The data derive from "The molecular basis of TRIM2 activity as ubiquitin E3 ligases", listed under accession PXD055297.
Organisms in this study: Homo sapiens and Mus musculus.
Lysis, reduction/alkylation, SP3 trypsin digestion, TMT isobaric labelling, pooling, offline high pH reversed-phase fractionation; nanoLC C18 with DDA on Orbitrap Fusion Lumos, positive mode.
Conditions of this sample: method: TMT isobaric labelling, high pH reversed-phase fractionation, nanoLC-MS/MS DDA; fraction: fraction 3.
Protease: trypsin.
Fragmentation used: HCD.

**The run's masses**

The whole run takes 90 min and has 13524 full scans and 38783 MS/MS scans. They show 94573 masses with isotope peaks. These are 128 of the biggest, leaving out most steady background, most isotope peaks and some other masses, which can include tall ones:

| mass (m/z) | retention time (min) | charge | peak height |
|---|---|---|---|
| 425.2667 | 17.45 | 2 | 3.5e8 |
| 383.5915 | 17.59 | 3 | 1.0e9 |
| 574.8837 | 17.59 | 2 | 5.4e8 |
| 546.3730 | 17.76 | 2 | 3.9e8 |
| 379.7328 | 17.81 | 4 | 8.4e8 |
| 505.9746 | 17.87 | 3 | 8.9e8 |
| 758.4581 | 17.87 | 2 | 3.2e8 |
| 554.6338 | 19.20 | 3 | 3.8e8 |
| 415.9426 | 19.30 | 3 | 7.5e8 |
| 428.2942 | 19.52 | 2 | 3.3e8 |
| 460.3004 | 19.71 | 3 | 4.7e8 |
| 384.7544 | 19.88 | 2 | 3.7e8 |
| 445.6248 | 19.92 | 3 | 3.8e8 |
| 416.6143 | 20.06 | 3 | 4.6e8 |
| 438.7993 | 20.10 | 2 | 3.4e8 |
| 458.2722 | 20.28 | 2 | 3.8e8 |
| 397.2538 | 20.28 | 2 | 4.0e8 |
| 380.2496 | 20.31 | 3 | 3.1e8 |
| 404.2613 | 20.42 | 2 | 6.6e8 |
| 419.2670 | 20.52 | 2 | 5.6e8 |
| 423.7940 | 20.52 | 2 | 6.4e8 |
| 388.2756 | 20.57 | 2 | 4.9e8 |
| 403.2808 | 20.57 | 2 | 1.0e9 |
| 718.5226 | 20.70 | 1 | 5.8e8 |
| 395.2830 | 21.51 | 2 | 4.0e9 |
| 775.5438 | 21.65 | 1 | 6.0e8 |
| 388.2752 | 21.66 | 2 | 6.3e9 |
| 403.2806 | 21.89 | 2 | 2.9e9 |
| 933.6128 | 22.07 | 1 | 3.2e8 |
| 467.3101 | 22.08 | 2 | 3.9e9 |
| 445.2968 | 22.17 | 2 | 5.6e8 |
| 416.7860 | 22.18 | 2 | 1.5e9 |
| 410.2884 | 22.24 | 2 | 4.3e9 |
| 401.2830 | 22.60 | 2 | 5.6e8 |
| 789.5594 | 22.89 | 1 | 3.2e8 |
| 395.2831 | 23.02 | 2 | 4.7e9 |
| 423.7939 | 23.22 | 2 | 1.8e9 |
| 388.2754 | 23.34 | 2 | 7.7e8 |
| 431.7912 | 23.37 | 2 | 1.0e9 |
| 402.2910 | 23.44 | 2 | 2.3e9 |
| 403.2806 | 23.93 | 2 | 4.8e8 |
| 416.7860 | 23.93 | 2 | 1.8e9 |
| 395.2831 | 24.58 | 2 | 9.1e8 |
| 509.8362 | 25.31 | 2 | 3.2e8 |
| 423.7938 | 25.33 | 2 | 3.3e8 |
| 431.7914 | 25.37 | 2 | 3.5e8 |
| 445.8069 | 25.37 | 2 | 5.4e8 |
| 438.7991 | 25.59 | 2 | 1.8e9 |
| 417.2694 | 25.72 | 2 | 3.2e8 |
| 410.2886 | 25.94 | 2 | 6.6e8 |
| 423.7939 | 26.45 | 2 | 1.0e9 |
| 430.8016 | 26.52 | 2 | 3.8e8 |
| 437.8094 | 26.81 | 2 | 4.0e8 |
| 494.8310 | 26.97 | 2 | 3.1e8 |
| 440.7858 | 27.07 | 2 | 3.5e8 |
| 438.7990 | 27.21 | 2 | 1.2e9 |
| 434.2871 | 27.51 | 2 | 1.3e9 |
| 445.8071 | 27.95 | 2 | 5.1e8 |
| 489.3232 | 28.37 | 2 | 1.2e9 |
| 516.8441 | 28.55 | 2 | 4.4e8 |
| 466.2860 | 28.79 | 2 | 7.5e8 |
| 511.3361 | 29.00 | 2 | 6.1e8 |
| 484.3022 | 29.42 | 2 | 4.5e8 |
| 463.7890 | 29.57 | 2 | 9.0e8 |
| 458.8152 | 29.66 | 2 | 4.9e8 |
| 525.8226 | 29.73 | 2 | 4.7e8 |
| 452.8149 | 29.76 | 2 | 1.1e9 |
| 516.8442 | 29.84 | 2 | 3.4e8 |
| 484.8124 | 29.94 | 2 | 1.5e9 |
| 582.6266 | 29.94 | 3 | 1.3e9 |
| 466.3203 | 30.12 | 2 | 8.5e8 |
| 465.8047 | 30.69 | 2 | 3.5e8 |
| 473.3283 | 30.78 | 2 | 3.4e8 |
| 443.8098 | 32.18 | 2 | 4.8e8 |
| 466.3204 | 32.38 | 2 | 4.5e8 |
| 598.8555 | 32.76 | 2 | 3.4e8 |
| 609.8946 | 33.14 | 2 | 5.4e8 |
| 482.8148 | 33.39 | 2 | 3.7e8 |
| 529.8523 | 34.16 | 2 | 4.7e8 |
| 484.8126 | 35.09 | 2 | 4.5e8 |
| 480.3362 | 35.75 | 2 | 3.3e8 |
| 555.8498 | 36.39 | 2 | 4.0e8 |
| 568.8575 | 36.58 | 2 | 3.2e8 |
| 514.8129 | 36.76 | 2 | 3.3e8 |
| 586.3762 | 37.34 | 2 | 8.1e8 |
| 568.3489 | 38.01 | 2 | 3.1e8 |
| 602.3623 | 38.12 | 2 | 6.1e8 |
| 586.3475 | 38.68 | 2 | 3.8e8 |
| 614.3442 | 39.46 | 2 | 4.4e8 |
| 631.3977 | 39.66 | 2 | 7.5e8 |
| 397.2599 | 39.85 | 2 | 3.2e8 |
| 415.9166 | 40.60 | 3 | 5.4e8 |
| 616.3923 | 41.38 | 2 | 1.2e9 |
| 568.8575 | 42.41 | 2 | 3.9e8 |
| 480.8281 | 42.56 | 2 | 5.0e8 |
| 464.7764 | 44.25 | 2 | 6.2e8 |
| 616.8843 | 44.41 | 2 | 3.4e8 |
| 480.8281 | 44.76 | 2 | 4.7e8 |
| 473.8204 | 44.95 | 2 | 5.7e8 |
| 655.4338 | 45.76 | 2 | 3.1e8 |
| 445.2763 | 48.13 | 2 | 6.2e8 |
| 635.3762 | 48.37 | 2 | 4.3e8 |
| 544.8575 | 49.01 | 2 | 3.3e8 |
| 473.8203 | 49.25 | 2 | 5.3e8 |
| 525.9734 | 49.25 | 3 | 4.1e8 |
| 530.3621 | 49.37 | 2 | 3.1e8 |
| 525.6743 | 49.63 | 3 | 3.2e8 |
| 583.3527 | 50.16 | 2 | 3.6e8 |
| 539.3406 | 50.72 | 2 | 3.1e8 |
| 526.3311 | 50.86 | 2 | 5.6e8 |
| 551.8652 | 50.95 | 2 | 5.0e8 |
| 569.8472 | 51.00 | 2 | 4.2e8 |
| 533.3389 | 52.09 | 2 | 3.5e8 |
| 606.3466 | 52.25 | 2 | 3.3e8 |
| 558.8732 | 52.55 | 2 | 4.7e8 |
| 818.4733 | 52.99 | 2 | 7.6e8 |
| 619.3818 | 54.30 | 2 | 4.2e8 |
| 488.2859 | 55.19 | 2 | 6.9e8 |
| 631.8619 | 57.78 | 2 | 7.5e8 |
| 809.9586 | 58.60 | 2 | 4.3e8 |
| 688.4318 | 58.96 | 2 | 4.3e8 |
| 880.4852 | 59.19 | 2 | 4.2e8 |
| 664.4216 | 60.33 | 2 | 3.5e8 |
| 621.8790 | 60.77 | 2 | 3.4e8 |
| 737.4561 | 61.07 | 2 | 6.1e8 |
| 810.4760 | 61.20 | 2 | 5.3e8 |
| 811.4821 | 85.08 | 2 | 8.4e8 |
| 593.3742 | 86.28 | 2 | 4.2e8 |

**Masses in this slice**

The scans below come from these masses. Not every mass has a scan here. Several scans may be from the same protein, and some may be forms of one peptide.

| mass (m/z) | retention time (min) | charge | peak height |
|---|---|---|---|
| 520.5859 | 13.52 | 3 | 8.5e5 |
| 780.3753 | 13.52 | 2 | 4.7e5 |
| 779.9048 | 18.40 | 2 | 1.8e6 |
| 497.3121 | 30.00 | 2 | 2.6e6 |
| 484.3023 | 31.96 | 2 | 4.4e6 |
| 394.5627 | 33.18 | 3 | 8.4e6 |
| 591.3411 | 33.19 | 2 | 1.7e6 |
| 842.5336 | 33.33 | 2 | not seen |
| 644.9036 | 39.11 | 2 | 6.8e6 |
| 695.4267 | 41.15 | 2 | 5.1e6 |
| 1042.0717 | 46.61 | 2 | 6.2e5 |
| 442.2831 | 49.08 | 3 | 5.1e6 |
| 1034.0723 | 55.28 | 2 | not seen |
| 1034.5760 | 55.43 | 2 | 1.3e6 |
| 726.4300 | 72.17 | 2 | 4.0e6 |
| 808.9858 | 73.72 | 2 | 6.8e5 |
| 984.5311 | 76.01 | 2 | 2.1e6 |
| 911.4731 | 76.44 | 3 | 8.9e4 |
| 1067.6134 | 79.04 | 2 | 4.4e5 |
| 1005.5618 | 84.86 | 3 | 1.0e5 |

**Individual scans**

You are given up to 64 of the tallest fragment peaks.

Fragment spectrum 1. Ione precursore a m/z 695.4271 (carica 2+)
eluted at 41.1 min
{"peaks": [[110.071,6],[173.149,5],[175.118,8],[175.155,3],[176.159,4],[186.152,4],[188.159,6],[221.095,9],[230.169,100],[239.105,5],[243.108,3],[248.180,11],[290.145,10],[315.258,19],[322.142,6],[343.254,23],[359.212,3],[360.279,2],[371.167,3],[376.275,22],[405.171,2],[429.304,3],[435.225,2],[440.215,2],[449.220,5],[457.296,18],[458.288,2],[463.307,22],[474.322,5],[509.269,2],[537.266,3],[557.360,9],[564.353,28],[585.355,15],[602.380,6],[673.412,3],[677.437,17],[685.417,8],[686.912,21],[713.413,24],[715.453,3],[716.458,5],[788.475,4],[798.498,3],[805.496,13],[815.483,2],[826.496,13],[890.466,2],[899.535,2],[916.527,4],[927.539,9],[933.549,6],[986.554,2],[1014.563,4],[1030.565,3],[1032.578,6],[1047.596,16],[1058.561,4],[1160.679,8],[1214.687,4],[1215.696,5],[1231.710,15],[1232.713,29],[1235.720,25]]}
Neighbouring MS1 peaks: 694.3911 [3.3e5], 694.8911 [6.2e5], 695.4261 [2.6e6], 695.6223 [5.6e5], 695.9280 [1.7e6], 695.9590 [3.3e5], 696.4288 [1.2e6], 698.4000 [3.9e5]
Sequence: (tmt)-LNQQLTSK(tmt)
Match confidence: 99%
Source protein: Golgb1 protein (Golgb1, B2RWW2)
Interpreted peaks:
- cleaved tag, 230.169
- int. NQ, 243.108
- a1, 315.258
- b1, 343.254
- int. NQQ, 371.167
- y1, 376.275
- a2, 429.304
- b2, 457.296
- y2, 463.307
- a3, 557.360
- y3, 564.353
- b3, 585.355
- y4, 677.437
- a4, 685.417
- precursor-NH3++, 686.912
- b4, 713.413
- y5-NH3, 788.475
- a5, 798.498
- y5, 805.496
- b5, 826.496
- y6-NH3, 916.527
- b6, 927.539
- y6, 933.549
- y7-NH3, 1030.565
- y7, 1047.596

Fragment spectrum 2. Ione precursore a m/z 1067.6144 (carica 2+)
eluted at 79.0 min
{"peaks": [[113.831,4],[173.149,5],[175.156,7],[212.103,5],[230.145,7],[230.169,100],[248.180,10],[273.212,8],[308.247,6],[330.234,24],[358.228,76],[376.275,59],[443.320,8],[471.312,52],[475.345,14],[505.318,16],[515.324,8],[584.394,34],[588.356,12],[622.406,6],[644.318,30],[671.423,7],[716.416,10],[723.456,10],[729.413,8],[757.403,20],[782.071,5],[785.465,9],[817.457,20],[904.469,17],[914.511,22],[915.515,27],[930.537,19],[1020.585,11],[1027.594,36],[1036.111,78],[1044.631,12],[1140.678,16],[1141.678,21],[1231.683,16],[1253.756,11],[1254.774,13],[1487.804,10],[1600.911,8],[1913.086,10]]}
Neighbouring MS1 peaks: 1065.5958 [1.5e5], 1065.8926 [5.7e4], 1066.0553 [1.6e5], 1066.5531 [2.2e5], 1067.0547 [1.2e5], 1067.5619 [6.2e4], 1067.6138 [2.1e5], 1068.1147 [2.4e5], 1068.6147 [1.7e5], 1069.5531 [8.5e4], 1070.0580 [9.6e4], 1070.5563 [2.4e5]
Sequence: (tmt)-QLLSNELLLTQM(ox)EK(tmt)
Match confidence: 99%
Source protein: Exportin-5 (Xpo5, Q924C1)
Interpreted peaks:
- cleaved tag, 230.169
- a1, 330.234
- b1, 358.228
- y1, 376.275
- a2, 443.320
- b2, 471.312
- y2, 505.318
- b3, 584.394
- y3-CH4SO, 588.356
- b4, 671.423
- y4-CH4SO, 716.416
- b5, 785.465
- y5-CH4SO, 817.457
- b6, 914.511
- y6-CH4SO, 930.537
- b7, 1027.594
- b8, 1140.678
- b8 M+1, 1141.678
- b9, 1253.756

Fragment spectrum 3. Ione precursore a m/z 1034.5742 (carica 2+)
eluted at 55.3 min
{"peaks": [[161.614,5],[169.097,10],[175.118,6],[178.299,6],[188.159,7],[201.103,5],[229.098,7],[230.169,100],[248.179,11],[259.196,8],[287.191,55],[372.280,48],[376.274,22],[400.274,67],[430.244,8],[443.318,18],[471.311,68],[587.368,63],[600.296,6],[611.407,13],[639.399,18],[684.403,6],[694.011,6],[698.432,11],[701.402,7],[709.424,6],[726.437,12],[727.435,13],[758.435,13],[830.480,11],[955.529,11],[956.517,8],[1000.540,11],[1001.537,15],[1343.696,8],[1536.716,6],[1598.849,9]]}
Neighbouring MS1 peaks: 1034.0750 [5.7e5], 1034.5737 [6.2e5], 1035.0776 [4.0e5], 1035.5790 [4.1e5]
Sequence: (tmt)-GIAPASPMLGNAGNPNK(tmt) via the M+1 peak
Match confidence: 99%
Source protein: MAP/microtubule affinity-regulating kinase 3 (Mark3, Q03141)
Interpreted peaks:
- int. AP, 169.097
- int. PM-CO, 201.103
- int. PM, 229.098
- cleaved tag, 230.169
- a1, 259.196
- b1, 287.191
- a2, 372.280
- y1, 376.274
- b2, 400.274
- a3, 443.318
- b3, 471.311
- y3, 587.368
- a5, 611.407
- b5, 639.399
- a6, 698.432
- y4, 701.402
- b6, 726.437
- b6 M+1, 727.435
- y5, 758.435
- y8, 1000.540
- y8 M+1, 1001.537

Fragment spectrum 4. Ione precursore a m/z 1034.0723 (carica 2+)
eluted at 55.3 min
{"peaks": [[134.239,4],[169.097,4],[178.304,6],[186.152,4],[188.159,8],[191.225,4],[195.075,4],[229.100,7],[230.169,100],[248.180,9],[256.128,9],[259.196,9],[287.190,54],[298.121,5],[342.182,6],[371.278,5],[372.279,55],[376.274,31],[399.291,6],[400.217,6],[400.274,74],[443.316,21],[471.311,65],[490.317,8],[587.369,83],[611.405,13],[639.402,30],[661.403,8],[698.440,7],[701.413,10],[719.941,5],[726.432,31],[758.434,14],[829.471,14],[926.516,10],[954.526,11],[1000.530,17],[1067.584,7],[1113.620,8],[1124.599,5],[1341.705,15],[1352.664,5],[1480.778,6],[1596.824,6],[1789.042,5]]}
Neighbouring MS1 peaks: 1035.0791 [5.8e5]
Sequence: (tmt)-GIAPASPMLGNAGNPNK(tmt)
Match confidence: 99%
Source protein: MAP/microtubule affinity-regulating kinase 3 (Mark3, Q03141)
Interpreted peaks:
- int. AP, 169.097
- int. PM, 229.100
- cleaved tag, 230.169
- int. PAS, 256.128
- a1, 259.196
- b1, 287.190
- int. PML, 342.182
- a2, 372.279
- y1, 376.274
- b2, 400.274
- a3, 443.316
- b3, 471.311
- y2, 490.317
- y3, 587.369
- a5, 611.405
- b5, 639.402
- a6, 698.440
- y4, 701.413
- b6, 726.432
- y5, 758.434
- y6, 829.471
- b8, 954.526
- y8, 1000.530
- y9, 1113.620
- y11, 1341.705
- b14, 1480.778
- y14, 1596.824

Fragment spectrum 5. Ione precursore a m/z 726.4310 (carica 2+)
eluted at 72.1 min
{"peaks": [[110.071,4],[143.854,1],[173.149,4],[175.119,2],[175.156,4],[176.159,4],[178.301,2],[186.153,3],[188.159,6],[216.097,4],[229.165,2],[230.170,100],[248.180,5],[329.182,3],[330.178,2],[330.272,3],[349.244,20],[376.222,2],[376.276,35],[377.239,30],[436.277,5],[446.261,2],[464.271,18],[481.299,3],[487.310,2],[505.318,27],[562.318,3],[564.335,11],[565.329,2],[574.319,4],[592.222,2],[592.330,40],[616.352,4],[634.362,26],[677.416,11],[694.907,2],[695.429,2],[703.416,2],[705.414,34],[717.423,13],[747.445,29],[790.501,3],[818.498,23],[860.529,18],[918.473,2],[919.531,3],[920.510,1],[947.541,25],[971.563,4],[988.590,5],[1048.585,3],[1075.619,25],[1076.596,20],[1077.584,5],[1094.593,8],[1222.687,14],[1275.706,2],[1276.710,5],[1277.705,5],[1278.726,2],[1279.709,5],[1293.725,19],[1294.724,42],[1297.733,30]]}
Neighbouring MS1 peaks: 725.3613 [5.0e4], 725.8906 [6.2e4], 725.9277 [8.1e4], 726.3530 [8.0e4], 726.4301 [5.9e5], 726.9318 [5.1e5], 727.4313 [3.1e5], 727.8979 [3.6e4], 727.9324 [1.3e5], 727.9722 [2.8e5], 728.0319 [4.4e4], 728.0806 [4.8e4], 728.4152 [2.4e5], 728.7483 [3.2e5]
Sequence: (tmt)-FSQLLEEK(tmt)
Match confidence: 99%
Source protein: Golgb1 protein (Golgb1, B2RWW2)
Interpreted peaks:
- int. SQ, 216.097
- cleaved tag, 230.170
- int. SQL, 329.182
- a1, 349.244
- y1, 376.276
- b1, 377.239
- a2, 436.277
- b2-H2O, 446.261
- b2, 464.271
- y2-H2O, 487.310
- y2, 505.318
- a3, 564.335
- b3-H2O, 574.319
- b3, 592.330
- y3-H2O, 616.352
- y3, 634.362
- a4, 677.416
- b4, 705.414
- precursor-H2O++, 717.423
- y4, 747.445
- a5, 790.501
- b5, 818.498
- y5, 860.529
- b6, 947.541
- y6-NH3, 971.563
- y6, 988.590
- y7, 1075.619

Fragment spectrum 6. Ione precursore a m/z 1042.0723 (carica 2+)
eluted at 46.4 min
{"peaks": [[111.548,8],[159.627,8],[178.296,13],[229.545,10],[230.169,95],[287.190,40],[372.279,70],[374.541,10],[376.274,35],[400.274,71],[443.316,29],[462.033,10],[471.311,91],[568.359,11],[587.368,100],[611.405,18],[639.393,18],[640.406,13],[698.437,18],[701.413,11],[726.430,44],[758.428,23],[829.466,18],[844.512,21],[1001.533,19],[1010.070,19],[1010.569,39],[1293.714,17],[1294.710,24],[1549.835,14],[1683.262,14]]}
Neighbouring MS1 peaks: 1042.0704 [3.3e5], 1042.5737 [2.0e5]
Relative to scan 4, this peptide measures about 16.00 Da heavier. Recurring here: that scan's b3, b5, b6, y1, y3, y4, y5 and y6.
Sequence: (tmt)-GIAPASPM(ox)LGNAGNPNK(tmt)
Match confidence: 99%
Source protein: MAP/microtubule affinity-regulating kinase 3 (Mark3, Q03141)
Interpreted peaks:
- cleaved tag, 230.169
- b1, 287.190
- a2, 372.279
- y1, 376.274
- b2, 400.274
- a3, 443.316
- b3, 471.311
- b4, 568.359
- y3, 587.368
- a5, 611.405
- b5, 639.393
- a6, 698.437
- y4, 701.413
- b6, 726.430
- y5, 758.428
- y6, 829.466
- precursor-CH4SO++, 1010.070
- precursor-CH4SO++ M+1, 1010.569

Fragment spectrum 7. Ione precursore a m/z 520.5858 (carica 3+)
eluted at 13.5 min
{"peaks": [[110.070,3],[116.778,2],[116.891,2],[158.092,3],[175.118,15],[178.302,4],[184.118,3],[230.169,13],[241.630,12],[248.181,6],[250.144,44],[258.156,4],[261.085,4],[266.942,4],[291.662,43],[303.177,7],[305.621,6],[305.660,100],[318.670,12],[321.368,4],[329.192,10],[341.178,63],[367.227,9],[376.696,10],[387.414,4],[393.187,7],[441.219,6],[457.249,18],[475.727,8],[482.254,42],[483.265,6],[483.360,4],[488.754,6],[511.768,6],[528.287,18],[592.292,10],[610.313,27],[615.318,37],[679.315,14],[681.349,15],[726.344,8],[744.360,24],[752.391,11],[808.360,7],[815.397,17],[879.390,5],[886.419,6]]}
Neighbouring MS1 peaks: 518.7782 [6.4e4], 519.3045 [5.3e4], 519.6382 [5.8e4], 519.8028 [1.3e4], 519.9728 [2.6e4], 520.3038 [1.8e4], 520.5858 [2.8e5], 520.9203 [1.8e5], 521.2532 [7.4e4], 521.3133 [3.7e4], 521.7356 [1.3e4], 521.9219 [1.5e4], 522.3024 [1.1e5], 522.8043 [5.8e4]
Sequence: (tmt)-HDQAAESAQAM(ox)R
Match confidence: 99%
Source protein: Golgb1 protein (Golgb1, B2RWW2)
Interpreted peaks:
- immonium H, 110.070
- y1-NH3, 158.092
- y1, 175.118
- b1++, 184.118
- cleaved tag, 230.169
- b2++, 241.630
- y2-CH4SO, 258.156
- b3++, 305.660
- y3-CH4SO, 329.192
- b4++, 341.178
- b1, 367.227
- b5++, 376.696
- y3, 393.187
- b6++, 441.219
- y4-CH4SO, 457.249
- b2, 482.254
- y5-CH4SO, 528.287
- y5, 592.292
- b3, 610.313
- y6-CH4SO, 615.318
- y6, 679.315
- b4, 681.349
- y7-CH4SO, 744.360
- b5, 752.391
- y7, 808.360
- y8-CH4SO, 815.397
- y8, 879.390

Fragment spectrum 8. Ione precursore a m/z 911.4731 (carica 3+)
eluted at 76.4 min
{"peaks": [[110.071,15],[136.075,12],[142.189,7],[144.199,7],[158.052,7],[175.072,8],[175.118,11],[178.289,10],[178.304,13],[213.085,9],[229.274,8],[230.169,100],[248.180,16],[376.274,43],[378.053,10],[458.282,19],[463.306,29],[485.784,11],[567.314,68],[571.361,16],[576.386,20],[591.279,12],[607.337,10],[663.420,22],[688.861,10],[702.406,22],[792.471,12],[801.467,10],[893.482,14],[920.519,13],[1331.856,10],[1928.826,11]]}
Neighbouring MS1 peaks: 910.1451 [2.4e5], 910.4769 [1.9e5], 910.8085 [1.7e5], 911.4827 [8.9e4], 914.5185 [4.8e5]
Sequence: (tmt)-IDIMVGM(ox)GYSQEEIQESLSK(tmt) via the M+1 peak
Match confidence: 99%
Source protein: MAP/microtubule affinity-regulating kinase 3 (Mark3, Q03141)
Interpreted peaks:
- immonium Y, 136.075
- cleaved tag, 230.169
- y1, 376.274
- b2, 458.282
- y2, 463.306
- b3, 571.361
- y3, 576.386
- y4, 663.420
- b4, 702.406
- y5, 792.471
- b5, 801.467
- y6, 920.519

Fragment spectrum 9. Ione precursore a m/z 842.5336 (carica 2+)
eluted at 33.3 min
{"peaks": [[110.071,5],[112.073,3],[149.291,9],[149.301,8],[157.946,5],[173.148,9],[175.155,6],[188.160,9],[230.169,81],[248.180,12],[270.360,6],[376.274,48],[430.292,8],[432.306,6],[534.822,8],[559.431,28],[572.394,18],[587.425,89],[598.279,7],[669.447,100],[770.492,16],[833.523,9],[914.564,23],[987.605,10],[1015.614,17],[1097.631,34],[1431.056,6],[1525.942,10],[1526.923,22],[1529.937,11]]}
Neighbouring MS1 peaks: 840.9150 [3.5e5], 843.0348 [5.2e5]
Sequence: (tmt)-K(tmt)PTETPPVK(tmt)
Match confidence: 99%
Source protein: Transforming acidic coiled-coil-containing protein 2 (Tacc2, Q9JJG0)
Interpreted peaks:
- cleaved tag, 230.169
- y1, 376.274
- a1, 559.431
- y3, 572.394
- b1, 587.425
- y4, 669.447
- y5, 770.492
- precursor-H2O++, 833.523
- b4, 914.564
- b5, 1015.614
- y8, 1097.631

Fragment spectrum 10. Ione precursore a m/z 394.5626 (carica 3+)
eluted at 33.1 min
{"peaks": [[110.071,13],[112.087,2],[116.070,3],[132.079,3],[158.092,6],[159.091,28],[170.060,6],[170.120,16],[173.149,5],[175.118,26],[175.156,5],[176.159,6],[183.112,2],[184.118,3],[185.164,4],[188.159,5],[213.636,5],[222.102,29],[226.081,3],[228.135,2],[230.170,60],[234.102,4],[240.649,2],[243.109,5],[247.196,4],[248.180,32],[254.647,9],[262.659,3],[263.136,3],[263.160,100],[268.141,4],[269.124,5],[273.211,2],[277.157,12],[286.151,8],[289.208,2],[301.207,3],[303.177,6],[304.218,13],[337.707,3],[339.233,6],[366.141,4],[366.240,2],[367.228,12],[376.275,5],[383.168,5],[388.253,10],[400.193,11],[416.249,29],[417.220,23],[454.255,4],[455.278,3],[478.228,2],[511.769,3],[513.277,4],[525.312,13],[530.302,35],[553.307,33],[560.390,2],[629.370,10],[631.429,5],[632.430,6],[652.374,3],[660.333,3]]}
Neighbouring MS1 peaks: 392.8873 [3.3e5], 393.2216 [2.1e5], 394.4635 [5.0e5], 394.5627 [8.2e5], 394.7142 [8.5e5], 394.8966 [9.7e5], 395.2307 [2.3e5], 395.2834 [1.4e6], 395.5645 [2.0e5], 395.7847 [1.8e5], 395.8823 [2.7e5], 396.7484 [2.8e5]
Sequence: (tmt)-WHVINQR
Match confidence: 99%
Source protein: Exportin-5 (Xpo5, Q924C1)
Interpreted peaks:
- immonium H, 110.071
- immonium R-NH3, 112.087
- y1-NH3, 158.092
- immonium W, 159.091
- y1, 175.118
- cleaved tag, 230.170
- b2++, 277.157
- y2-NH3, 286.151
- y2, 303.177
- a1, 388.253
- y3-NH3, 400.193
- b1, 416.249
- y3, 417.220
- y4-NH3, 513.277
- a2, 525.312
- y4, 530.302
- b2, 553.307
- y5, 629.370
- b3, 652.374

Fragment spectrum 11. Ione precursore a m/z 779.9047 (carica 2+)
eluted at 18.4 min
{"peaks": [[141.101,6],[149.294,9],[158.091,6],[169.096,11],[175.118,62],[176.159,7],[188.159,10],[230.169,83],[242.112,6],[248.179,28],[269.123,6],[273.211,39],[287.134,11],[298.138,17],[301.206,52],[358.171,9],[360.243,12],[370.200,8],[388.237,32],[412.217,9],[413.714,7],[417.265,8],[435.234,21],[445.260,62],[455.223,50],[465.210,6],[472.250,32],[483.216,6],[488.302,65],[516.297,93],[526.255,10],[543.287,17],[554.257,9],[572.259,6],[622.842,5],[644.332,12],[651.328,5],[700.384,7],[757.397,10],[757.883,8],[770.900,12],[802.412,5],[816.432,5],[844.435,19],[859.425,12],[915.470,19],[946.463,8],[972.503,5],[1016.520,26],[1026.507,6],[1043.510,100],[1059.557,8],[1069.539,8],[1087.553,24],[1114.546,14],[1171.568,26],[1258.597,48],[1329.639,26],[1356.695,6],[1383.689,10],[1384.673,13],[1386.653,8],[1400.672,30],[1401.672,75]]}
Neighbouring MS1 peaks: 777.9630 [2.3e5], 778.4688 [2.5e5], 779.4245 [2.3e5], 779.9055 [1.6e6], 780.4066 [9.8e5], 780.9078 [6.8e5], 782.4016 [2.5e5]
Sequence: (tmt)-ASGAPSGSATAPAER
Match confidence: 99%
Source protein: Isoform 2 of Negative elongation factor B (Nelfb, Q8C4Y3-3) (or a close relative)
Interpreted peaks:
- int. AP-CO, 141.101
- y1-NH3, 158.091
- int. AP, 169.096
- y1, 175.118
- cleaved tag, 230.169
- int. PSG, 242.112
- a1, 273.211
- y2-NH3, 287.134
- int. PAE, 298.138
- b1, 301.206
- y3-NH3, 358.171
- a2, 360.243
- b2, 388.237
- a3, 417.265
- b3, 445.260
- y4-NH3, 455.223
- y4, 472.250
- a4, 488.302
- b4, 516.297
- y5-NH3, 526.255
- y5, 543.287
- y6, 644.332
- b6, 700.384
- b7, 757.397
- precursor-H2O++, 770.900
- y8, 802.412
- b8, 844.435
- y9, 859.425
- b9, 915.470
- y10, 946.463
- b10, 1016.520
- y11, 1043.510
- a11, 1059.557
- b11-H2O, 1069.539
- b11, 1087.553
- y12, 1114.546
- y13, 1171.568
- y14, 1258.597
- a14, 1356.695
- b14, 1384.673

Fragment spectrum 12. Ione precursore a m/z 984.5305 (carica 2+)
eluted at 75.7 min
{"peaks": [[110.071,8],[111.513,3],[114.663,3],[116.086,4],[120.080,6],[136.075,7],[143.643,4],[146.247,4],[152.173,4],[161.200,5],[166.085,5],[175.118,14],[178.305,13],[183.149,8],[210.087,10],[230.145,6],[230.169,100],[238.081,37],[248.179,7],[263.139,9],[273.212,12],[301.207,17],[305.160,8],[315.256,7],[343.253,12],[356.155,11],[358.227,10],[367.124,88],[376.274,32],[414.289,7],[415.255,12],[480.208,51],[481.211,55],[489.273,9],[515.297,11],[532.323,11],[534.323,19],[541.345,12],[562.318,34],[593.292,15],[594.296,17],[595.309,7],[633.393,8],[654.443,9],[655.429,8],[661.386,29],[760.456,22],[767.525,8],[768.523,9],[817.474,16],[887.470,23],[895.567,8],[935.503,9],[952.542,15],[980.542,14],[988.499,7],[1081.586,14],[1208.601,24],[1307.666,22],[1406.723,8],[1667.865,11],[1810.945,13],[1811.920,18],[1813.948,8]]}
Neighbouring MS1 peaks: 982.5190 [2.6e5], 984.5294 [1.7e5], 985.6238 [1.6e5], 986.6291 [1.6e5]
Sequence: (tmt)-AGGFVVGYTPSGNPIFR
Match confidence: 99%
Source protein: Exportin-5 (Xpo5, Q924C1)
Interpreted peaks:
- immonium F, 120.080
- immonium Y, 136.075
- y1, 175.118
- cleaved tag, 230.169
- a1, 273.212
- b1, 301.207
- y2-NH3, 305.160
- int. PSGN, 356.155
- b2, 358.227
- b3, 415.255
- y4-NH3, 515.297
- y4, 532.323
- a4, 534.323
- b4, 562.318
- a5, 633.393
- b5, 661.386
- b6, 760.456
- b7, 817.474
- y8, 887.470
- a8, 952.542
- b8, 980.542
- b9, 1081.586
- y11, 1208.601
- y12, 1307.666
- y13, 1406.723
- y16, 1667.865

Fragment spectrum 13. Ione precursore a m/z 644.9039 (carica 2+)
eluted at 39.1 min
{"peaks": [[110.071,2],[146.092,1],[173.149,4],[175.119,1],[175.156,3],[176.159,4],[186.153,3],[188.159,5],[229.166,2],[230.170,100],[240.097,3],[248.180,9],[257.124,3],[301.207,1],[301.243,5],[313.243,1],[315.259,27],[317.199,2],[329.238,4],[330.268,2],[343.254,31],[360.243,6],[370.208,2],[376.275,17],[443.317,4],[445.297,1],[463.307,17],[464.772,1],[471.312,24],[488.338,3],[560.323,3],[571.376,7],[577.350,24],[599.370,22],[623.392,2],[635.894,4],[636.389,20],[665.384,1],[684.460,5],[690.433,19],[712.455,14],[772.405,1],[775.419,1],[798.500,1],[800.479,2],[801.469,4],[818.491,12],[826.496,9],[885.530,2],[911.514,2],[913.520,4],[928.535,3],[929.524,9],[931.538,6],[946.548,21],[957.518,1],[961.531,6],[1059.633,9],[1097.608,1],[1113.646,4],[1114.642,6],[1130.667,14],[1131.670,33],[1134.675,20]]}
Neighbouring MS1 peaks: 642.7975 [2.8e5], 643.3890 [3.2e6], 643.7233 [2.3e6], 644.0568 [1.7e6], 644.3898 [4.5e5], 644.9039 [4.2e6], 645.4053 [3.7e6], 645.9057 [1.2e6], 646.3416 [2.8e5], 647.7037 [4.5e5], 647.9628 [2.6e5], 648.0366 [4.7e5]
Sequence: (tmt)-IQQLNSK(tmt)
Match confidence: 99%
Source protein: Golgb1 protein (Golgb1, B2RWW2)
Interpreted peaks:
- cleaved tag, 230.170
- int. QQ, 257.124
- a1, 315.259
- b1, 343.254
- int. QQL, 370.208
- y1, 376.275
- a2, 443.317
- y2-H2O, 445.297
- y2, 463.307
- y6-H2O++, 464.772
- b2, 471.312
- y3-NH3, 560.323
- a3, 571.376
- y3, 577.350
- b3, 599.370
- precursor-H2O++, 635.894
- precursor-NH3++, 636.389
- a4, 684.460
- y4, 690.433
- b4, 712.455
- a5, 798.500
- y5-H2O, 800.479
- y5-NH3, 801.469
- y5, 818.491
- b5, 826.496
- a6, 885.530
- b6, 913.520
- y6-H2O, 928.535
- y6-NH3, 929.524
- y6, 946.548

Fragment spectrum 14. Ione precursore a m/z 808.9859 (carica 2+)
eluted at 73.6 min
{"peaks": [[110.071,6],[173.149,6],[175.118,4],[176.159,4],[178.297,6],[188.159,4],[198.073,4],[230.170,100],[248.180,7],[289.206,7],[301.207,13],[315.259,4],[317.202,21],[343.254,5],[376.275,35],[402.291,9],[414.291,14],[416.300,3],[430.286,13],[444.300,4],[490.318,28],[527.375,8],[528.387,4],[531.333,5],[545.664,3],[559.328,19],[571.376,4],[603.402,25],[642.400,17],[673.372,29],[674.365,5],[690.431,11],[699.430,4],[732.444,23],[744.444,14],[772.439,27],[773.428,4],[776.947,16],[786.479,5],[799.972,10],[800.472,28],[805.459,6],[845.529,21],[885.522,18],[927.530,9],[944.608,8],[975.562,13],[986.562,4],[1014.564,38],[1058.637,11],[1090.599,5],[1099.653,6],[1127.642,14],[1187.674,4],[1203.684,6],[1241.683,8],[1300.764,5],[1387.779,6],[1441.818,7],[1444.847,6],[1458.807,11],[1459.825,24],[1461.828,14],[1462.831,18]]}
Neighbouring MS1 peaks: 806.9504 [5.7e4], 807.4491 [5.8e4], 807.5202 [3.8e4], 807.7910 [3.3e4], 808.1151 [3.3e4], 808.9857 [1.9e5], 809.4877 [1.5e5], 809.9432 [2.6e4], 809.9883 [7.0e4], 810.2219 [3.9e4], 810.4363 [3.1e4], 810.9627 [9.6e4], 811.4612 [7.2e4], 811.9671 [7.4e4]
Sequence: (tmt)-SLENVLEINK(tmt)
Match confidence: 99%
Source protein: Disks large homolog 4 (Dlg4, Q62108)
Interpreted peaks:
- cleaved tag, 230.170
- a1, 289.206
- b1, 317.202
- y1, 376.275
- a2, 402.291
- b2, 430.286
- y2, 490.318
- a3, 531.333
- b3, 559.328
- y3, 603.402
- b4, 673.372
- y4, 732.444
- a5, 744.444
- b5, 772.439
- precursor-H2O++, 799.972
- precursor-NH3++, 800.472
- y5, 845.529
- b6, 885.522
- b7, 1014.564
- y7, 1058.637
- a8, 1099.653
- b8, 1127.642
- y8, 1187.674
- b9, 1241.683
- y9, 1300.764

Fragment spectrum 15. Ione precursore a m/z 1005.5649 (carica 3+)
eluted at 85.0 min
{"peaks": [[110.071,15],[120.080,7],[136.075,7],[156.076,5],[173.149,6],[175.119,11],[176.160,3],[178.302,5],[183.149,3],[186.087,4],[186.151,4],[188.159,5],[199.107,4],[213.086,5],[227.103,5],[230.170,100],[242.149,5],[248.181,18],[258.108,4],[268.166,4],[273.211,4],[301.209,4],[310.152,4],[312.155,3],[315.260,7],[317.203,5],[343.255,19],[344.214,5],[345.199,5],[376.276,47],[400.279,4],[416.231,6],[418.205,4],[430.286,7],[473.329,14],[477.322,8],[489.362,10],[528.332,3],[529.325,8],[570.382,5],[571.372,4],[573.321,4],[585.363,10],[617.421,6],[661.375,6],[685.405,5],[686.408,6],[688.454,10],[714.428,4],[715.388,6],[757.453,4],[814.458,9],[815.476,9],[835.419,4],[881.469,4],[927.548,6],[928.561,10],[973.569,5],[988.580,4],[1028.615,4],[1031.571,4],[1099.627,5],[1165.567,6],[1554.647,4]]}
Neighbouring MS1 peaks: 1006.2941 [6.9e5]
Sequence: (tmt)-NLQTQLTALQEEGTLGVYHAQLK(tmt) via the M+1 peak
Match confidence: 99%
Source protein: Golgb1 protein (Golgb1, B2RWW2)
Interpreted peaks:
- immonium H, 110.071
- immonium Y, 136.075
- cleaved tag, 230.170
- b1, 344.214
- y1, 376.276
- y2, 489.362
- b3, 585.363
- y3, 617.421
- b4, 686.408
- y4, 688.454
- b5, 814.458
- b6, 927.548
- y6, 988.580
- b8, 1099.627

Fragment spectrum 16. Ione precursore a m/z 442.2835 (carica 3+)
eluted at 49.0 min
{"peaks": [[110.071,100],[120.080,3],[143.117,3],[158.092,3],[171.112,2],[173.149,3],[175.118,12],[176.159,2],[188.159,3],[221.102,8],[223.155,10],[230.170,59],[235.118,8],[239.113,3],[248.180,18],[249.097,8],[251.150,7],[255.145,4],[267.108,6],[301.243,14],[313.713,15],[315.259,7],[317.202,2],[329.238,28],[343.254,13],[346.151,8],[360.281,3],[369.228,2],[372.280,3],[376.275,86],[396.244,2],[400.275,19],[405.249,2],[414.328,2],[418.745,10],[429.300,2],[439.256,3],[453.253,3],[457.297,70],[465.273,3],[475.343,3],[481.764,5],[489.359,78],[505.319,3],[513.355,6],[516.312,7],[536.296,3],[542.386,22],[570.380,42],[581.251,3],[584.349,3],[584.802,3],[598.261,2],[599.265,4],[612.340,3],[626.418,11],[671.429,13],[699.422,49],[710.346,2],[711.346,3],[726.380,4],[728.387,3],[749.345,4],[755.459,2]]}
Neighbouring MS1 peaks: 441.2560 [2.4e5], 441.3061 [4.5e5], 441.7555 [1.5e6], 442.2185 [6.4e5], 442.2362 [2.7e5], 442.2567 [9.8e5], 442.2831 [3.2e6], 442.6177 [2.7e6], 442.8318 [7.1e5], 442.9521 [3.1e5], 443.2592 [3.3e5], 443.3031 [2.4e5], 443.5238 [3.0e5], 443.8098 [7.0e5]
Sequence: (tmt)-VAGLEHLK(tmt)
Match confidence: 99%
Source protein: Golgb1 protein (Golgb1, B2RWW2)
Interpreted peaks:
- immonium H, 110.071
- int. GL-CO, 143.117
- int. GL, 171.112
- int. HL-CO, 223.155
- cleaved tag, 230.170
- int. EH-CO, 239.113
- int. EH-H2O, 249.097
- int. HL, 251.150
- int. EH, 267.108
- a1, 301.243
- y3++, 313.713
- b1, 329.238
- y4-H2O++, 369.228
- a2, 372.280
- y1, 376.275
- b2, 400.275
- b6++, 418.745
- a3, 429.300
- b3, 457.297
- y2, 489.359
- a4, 542.386
- b4, 570.380
- y3, 626.418
- a5, 671.429
- b5, 699.422
- y4, 755.459

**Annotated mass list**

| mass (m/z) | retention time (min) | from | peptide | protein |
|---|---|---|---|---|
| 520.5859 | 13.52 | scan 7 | (tmt)-HDQAAESAQAM(ox)R | Golgb1 |
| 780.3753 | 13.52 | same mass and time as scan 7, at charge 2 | (tmt)-HDQAAESAQAM(ox)R | Golgb1 |
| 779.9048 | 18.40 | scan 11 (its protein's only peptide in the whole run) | (tmt)-ASGAPSGSATAPAER | Nelfb (or a close relative) (rests on one peptide) |
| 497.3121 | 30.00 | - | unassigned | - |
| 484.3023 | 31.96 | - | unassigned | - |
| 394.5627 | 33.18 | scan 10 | (tmt)-WHVINQR | Xpo5 |
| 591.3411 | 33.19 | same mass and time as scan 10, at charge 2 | (tmt)-WHVINQR | Xpo5 |
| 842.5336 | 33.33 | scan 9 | (tmt)-K(tmt)PTETPPVK(tmt) | Tacc2 |
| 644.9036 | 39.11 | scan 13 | (tmt)-IQQLNSK(tmt) | Golgb1 |
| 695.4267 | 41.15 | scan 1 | (tmt)-LNQQLTSK(tmt) | Golgb1 |
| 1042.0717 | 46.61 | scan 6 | (tmt)-GIAPASPM(ox)LGNAGNPNK(tmt) | Mark3 |
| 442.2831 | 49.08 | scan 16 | (tmt)-VAGLEHLK(tmt) | Golgb1 |
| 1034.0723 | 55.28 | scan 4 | (tmt)-GIAPASPMLGNAGNPNK(tmt) | Mark3 |
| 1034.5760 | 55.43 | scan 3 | (tmt)-GIAPASPMLGNAGNPNK(tmt) via the M+1 peak | Mark3 |
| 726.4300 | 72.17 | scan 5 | (tmt)-FSQLLEEK(tmt) | Golgb1 |
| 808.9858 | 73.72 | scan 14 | (tmt)-SLENVLEINK(tmt) | Dlg4 |
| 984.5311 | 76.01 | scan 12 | (tmt)-AGGFVVGYTPSGNPIFR | Xpo5 |
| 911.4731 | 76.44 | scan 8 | (tmt)-IDIMVGM(ox)GYSQEEIQESLSK(tmt) via the M+1 peak | Mark3 |
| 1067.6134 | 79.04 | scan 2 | (tmt)-QLLSNELLLTQM(ox)EK(tmt) | Xpo5 |
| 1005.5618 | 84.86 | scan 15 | (tmt)-NLQTQLTALQEEGTLGVYHAQLK(tmt) via the M+1 peak | Golgb1 |

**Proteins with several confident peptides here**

- Scans 1, 5, 7, 13, 15 and 16: 6 peptides of Golgb1 protein (Golgb1, B2RWW2). These scans cover residues 418-429, 1370-1377, 2594-2616, 2785-2792 and 3027-3041 of its 3238 residues.
- Scans 2, 10 and 12: 3 peptides of Exportin-5 (Xpo5, Q924C1). These scans cover residues 632-645, 746-762 and 931-937 of its 1204 residues.
- Scans 3, 4, 6 and 8: 2 peptides of MAP/microtubule affinity-regulating kinase 3 (Mark3, Q03141). These scans cover residues 332-351 and 464-480 of its 753 residues.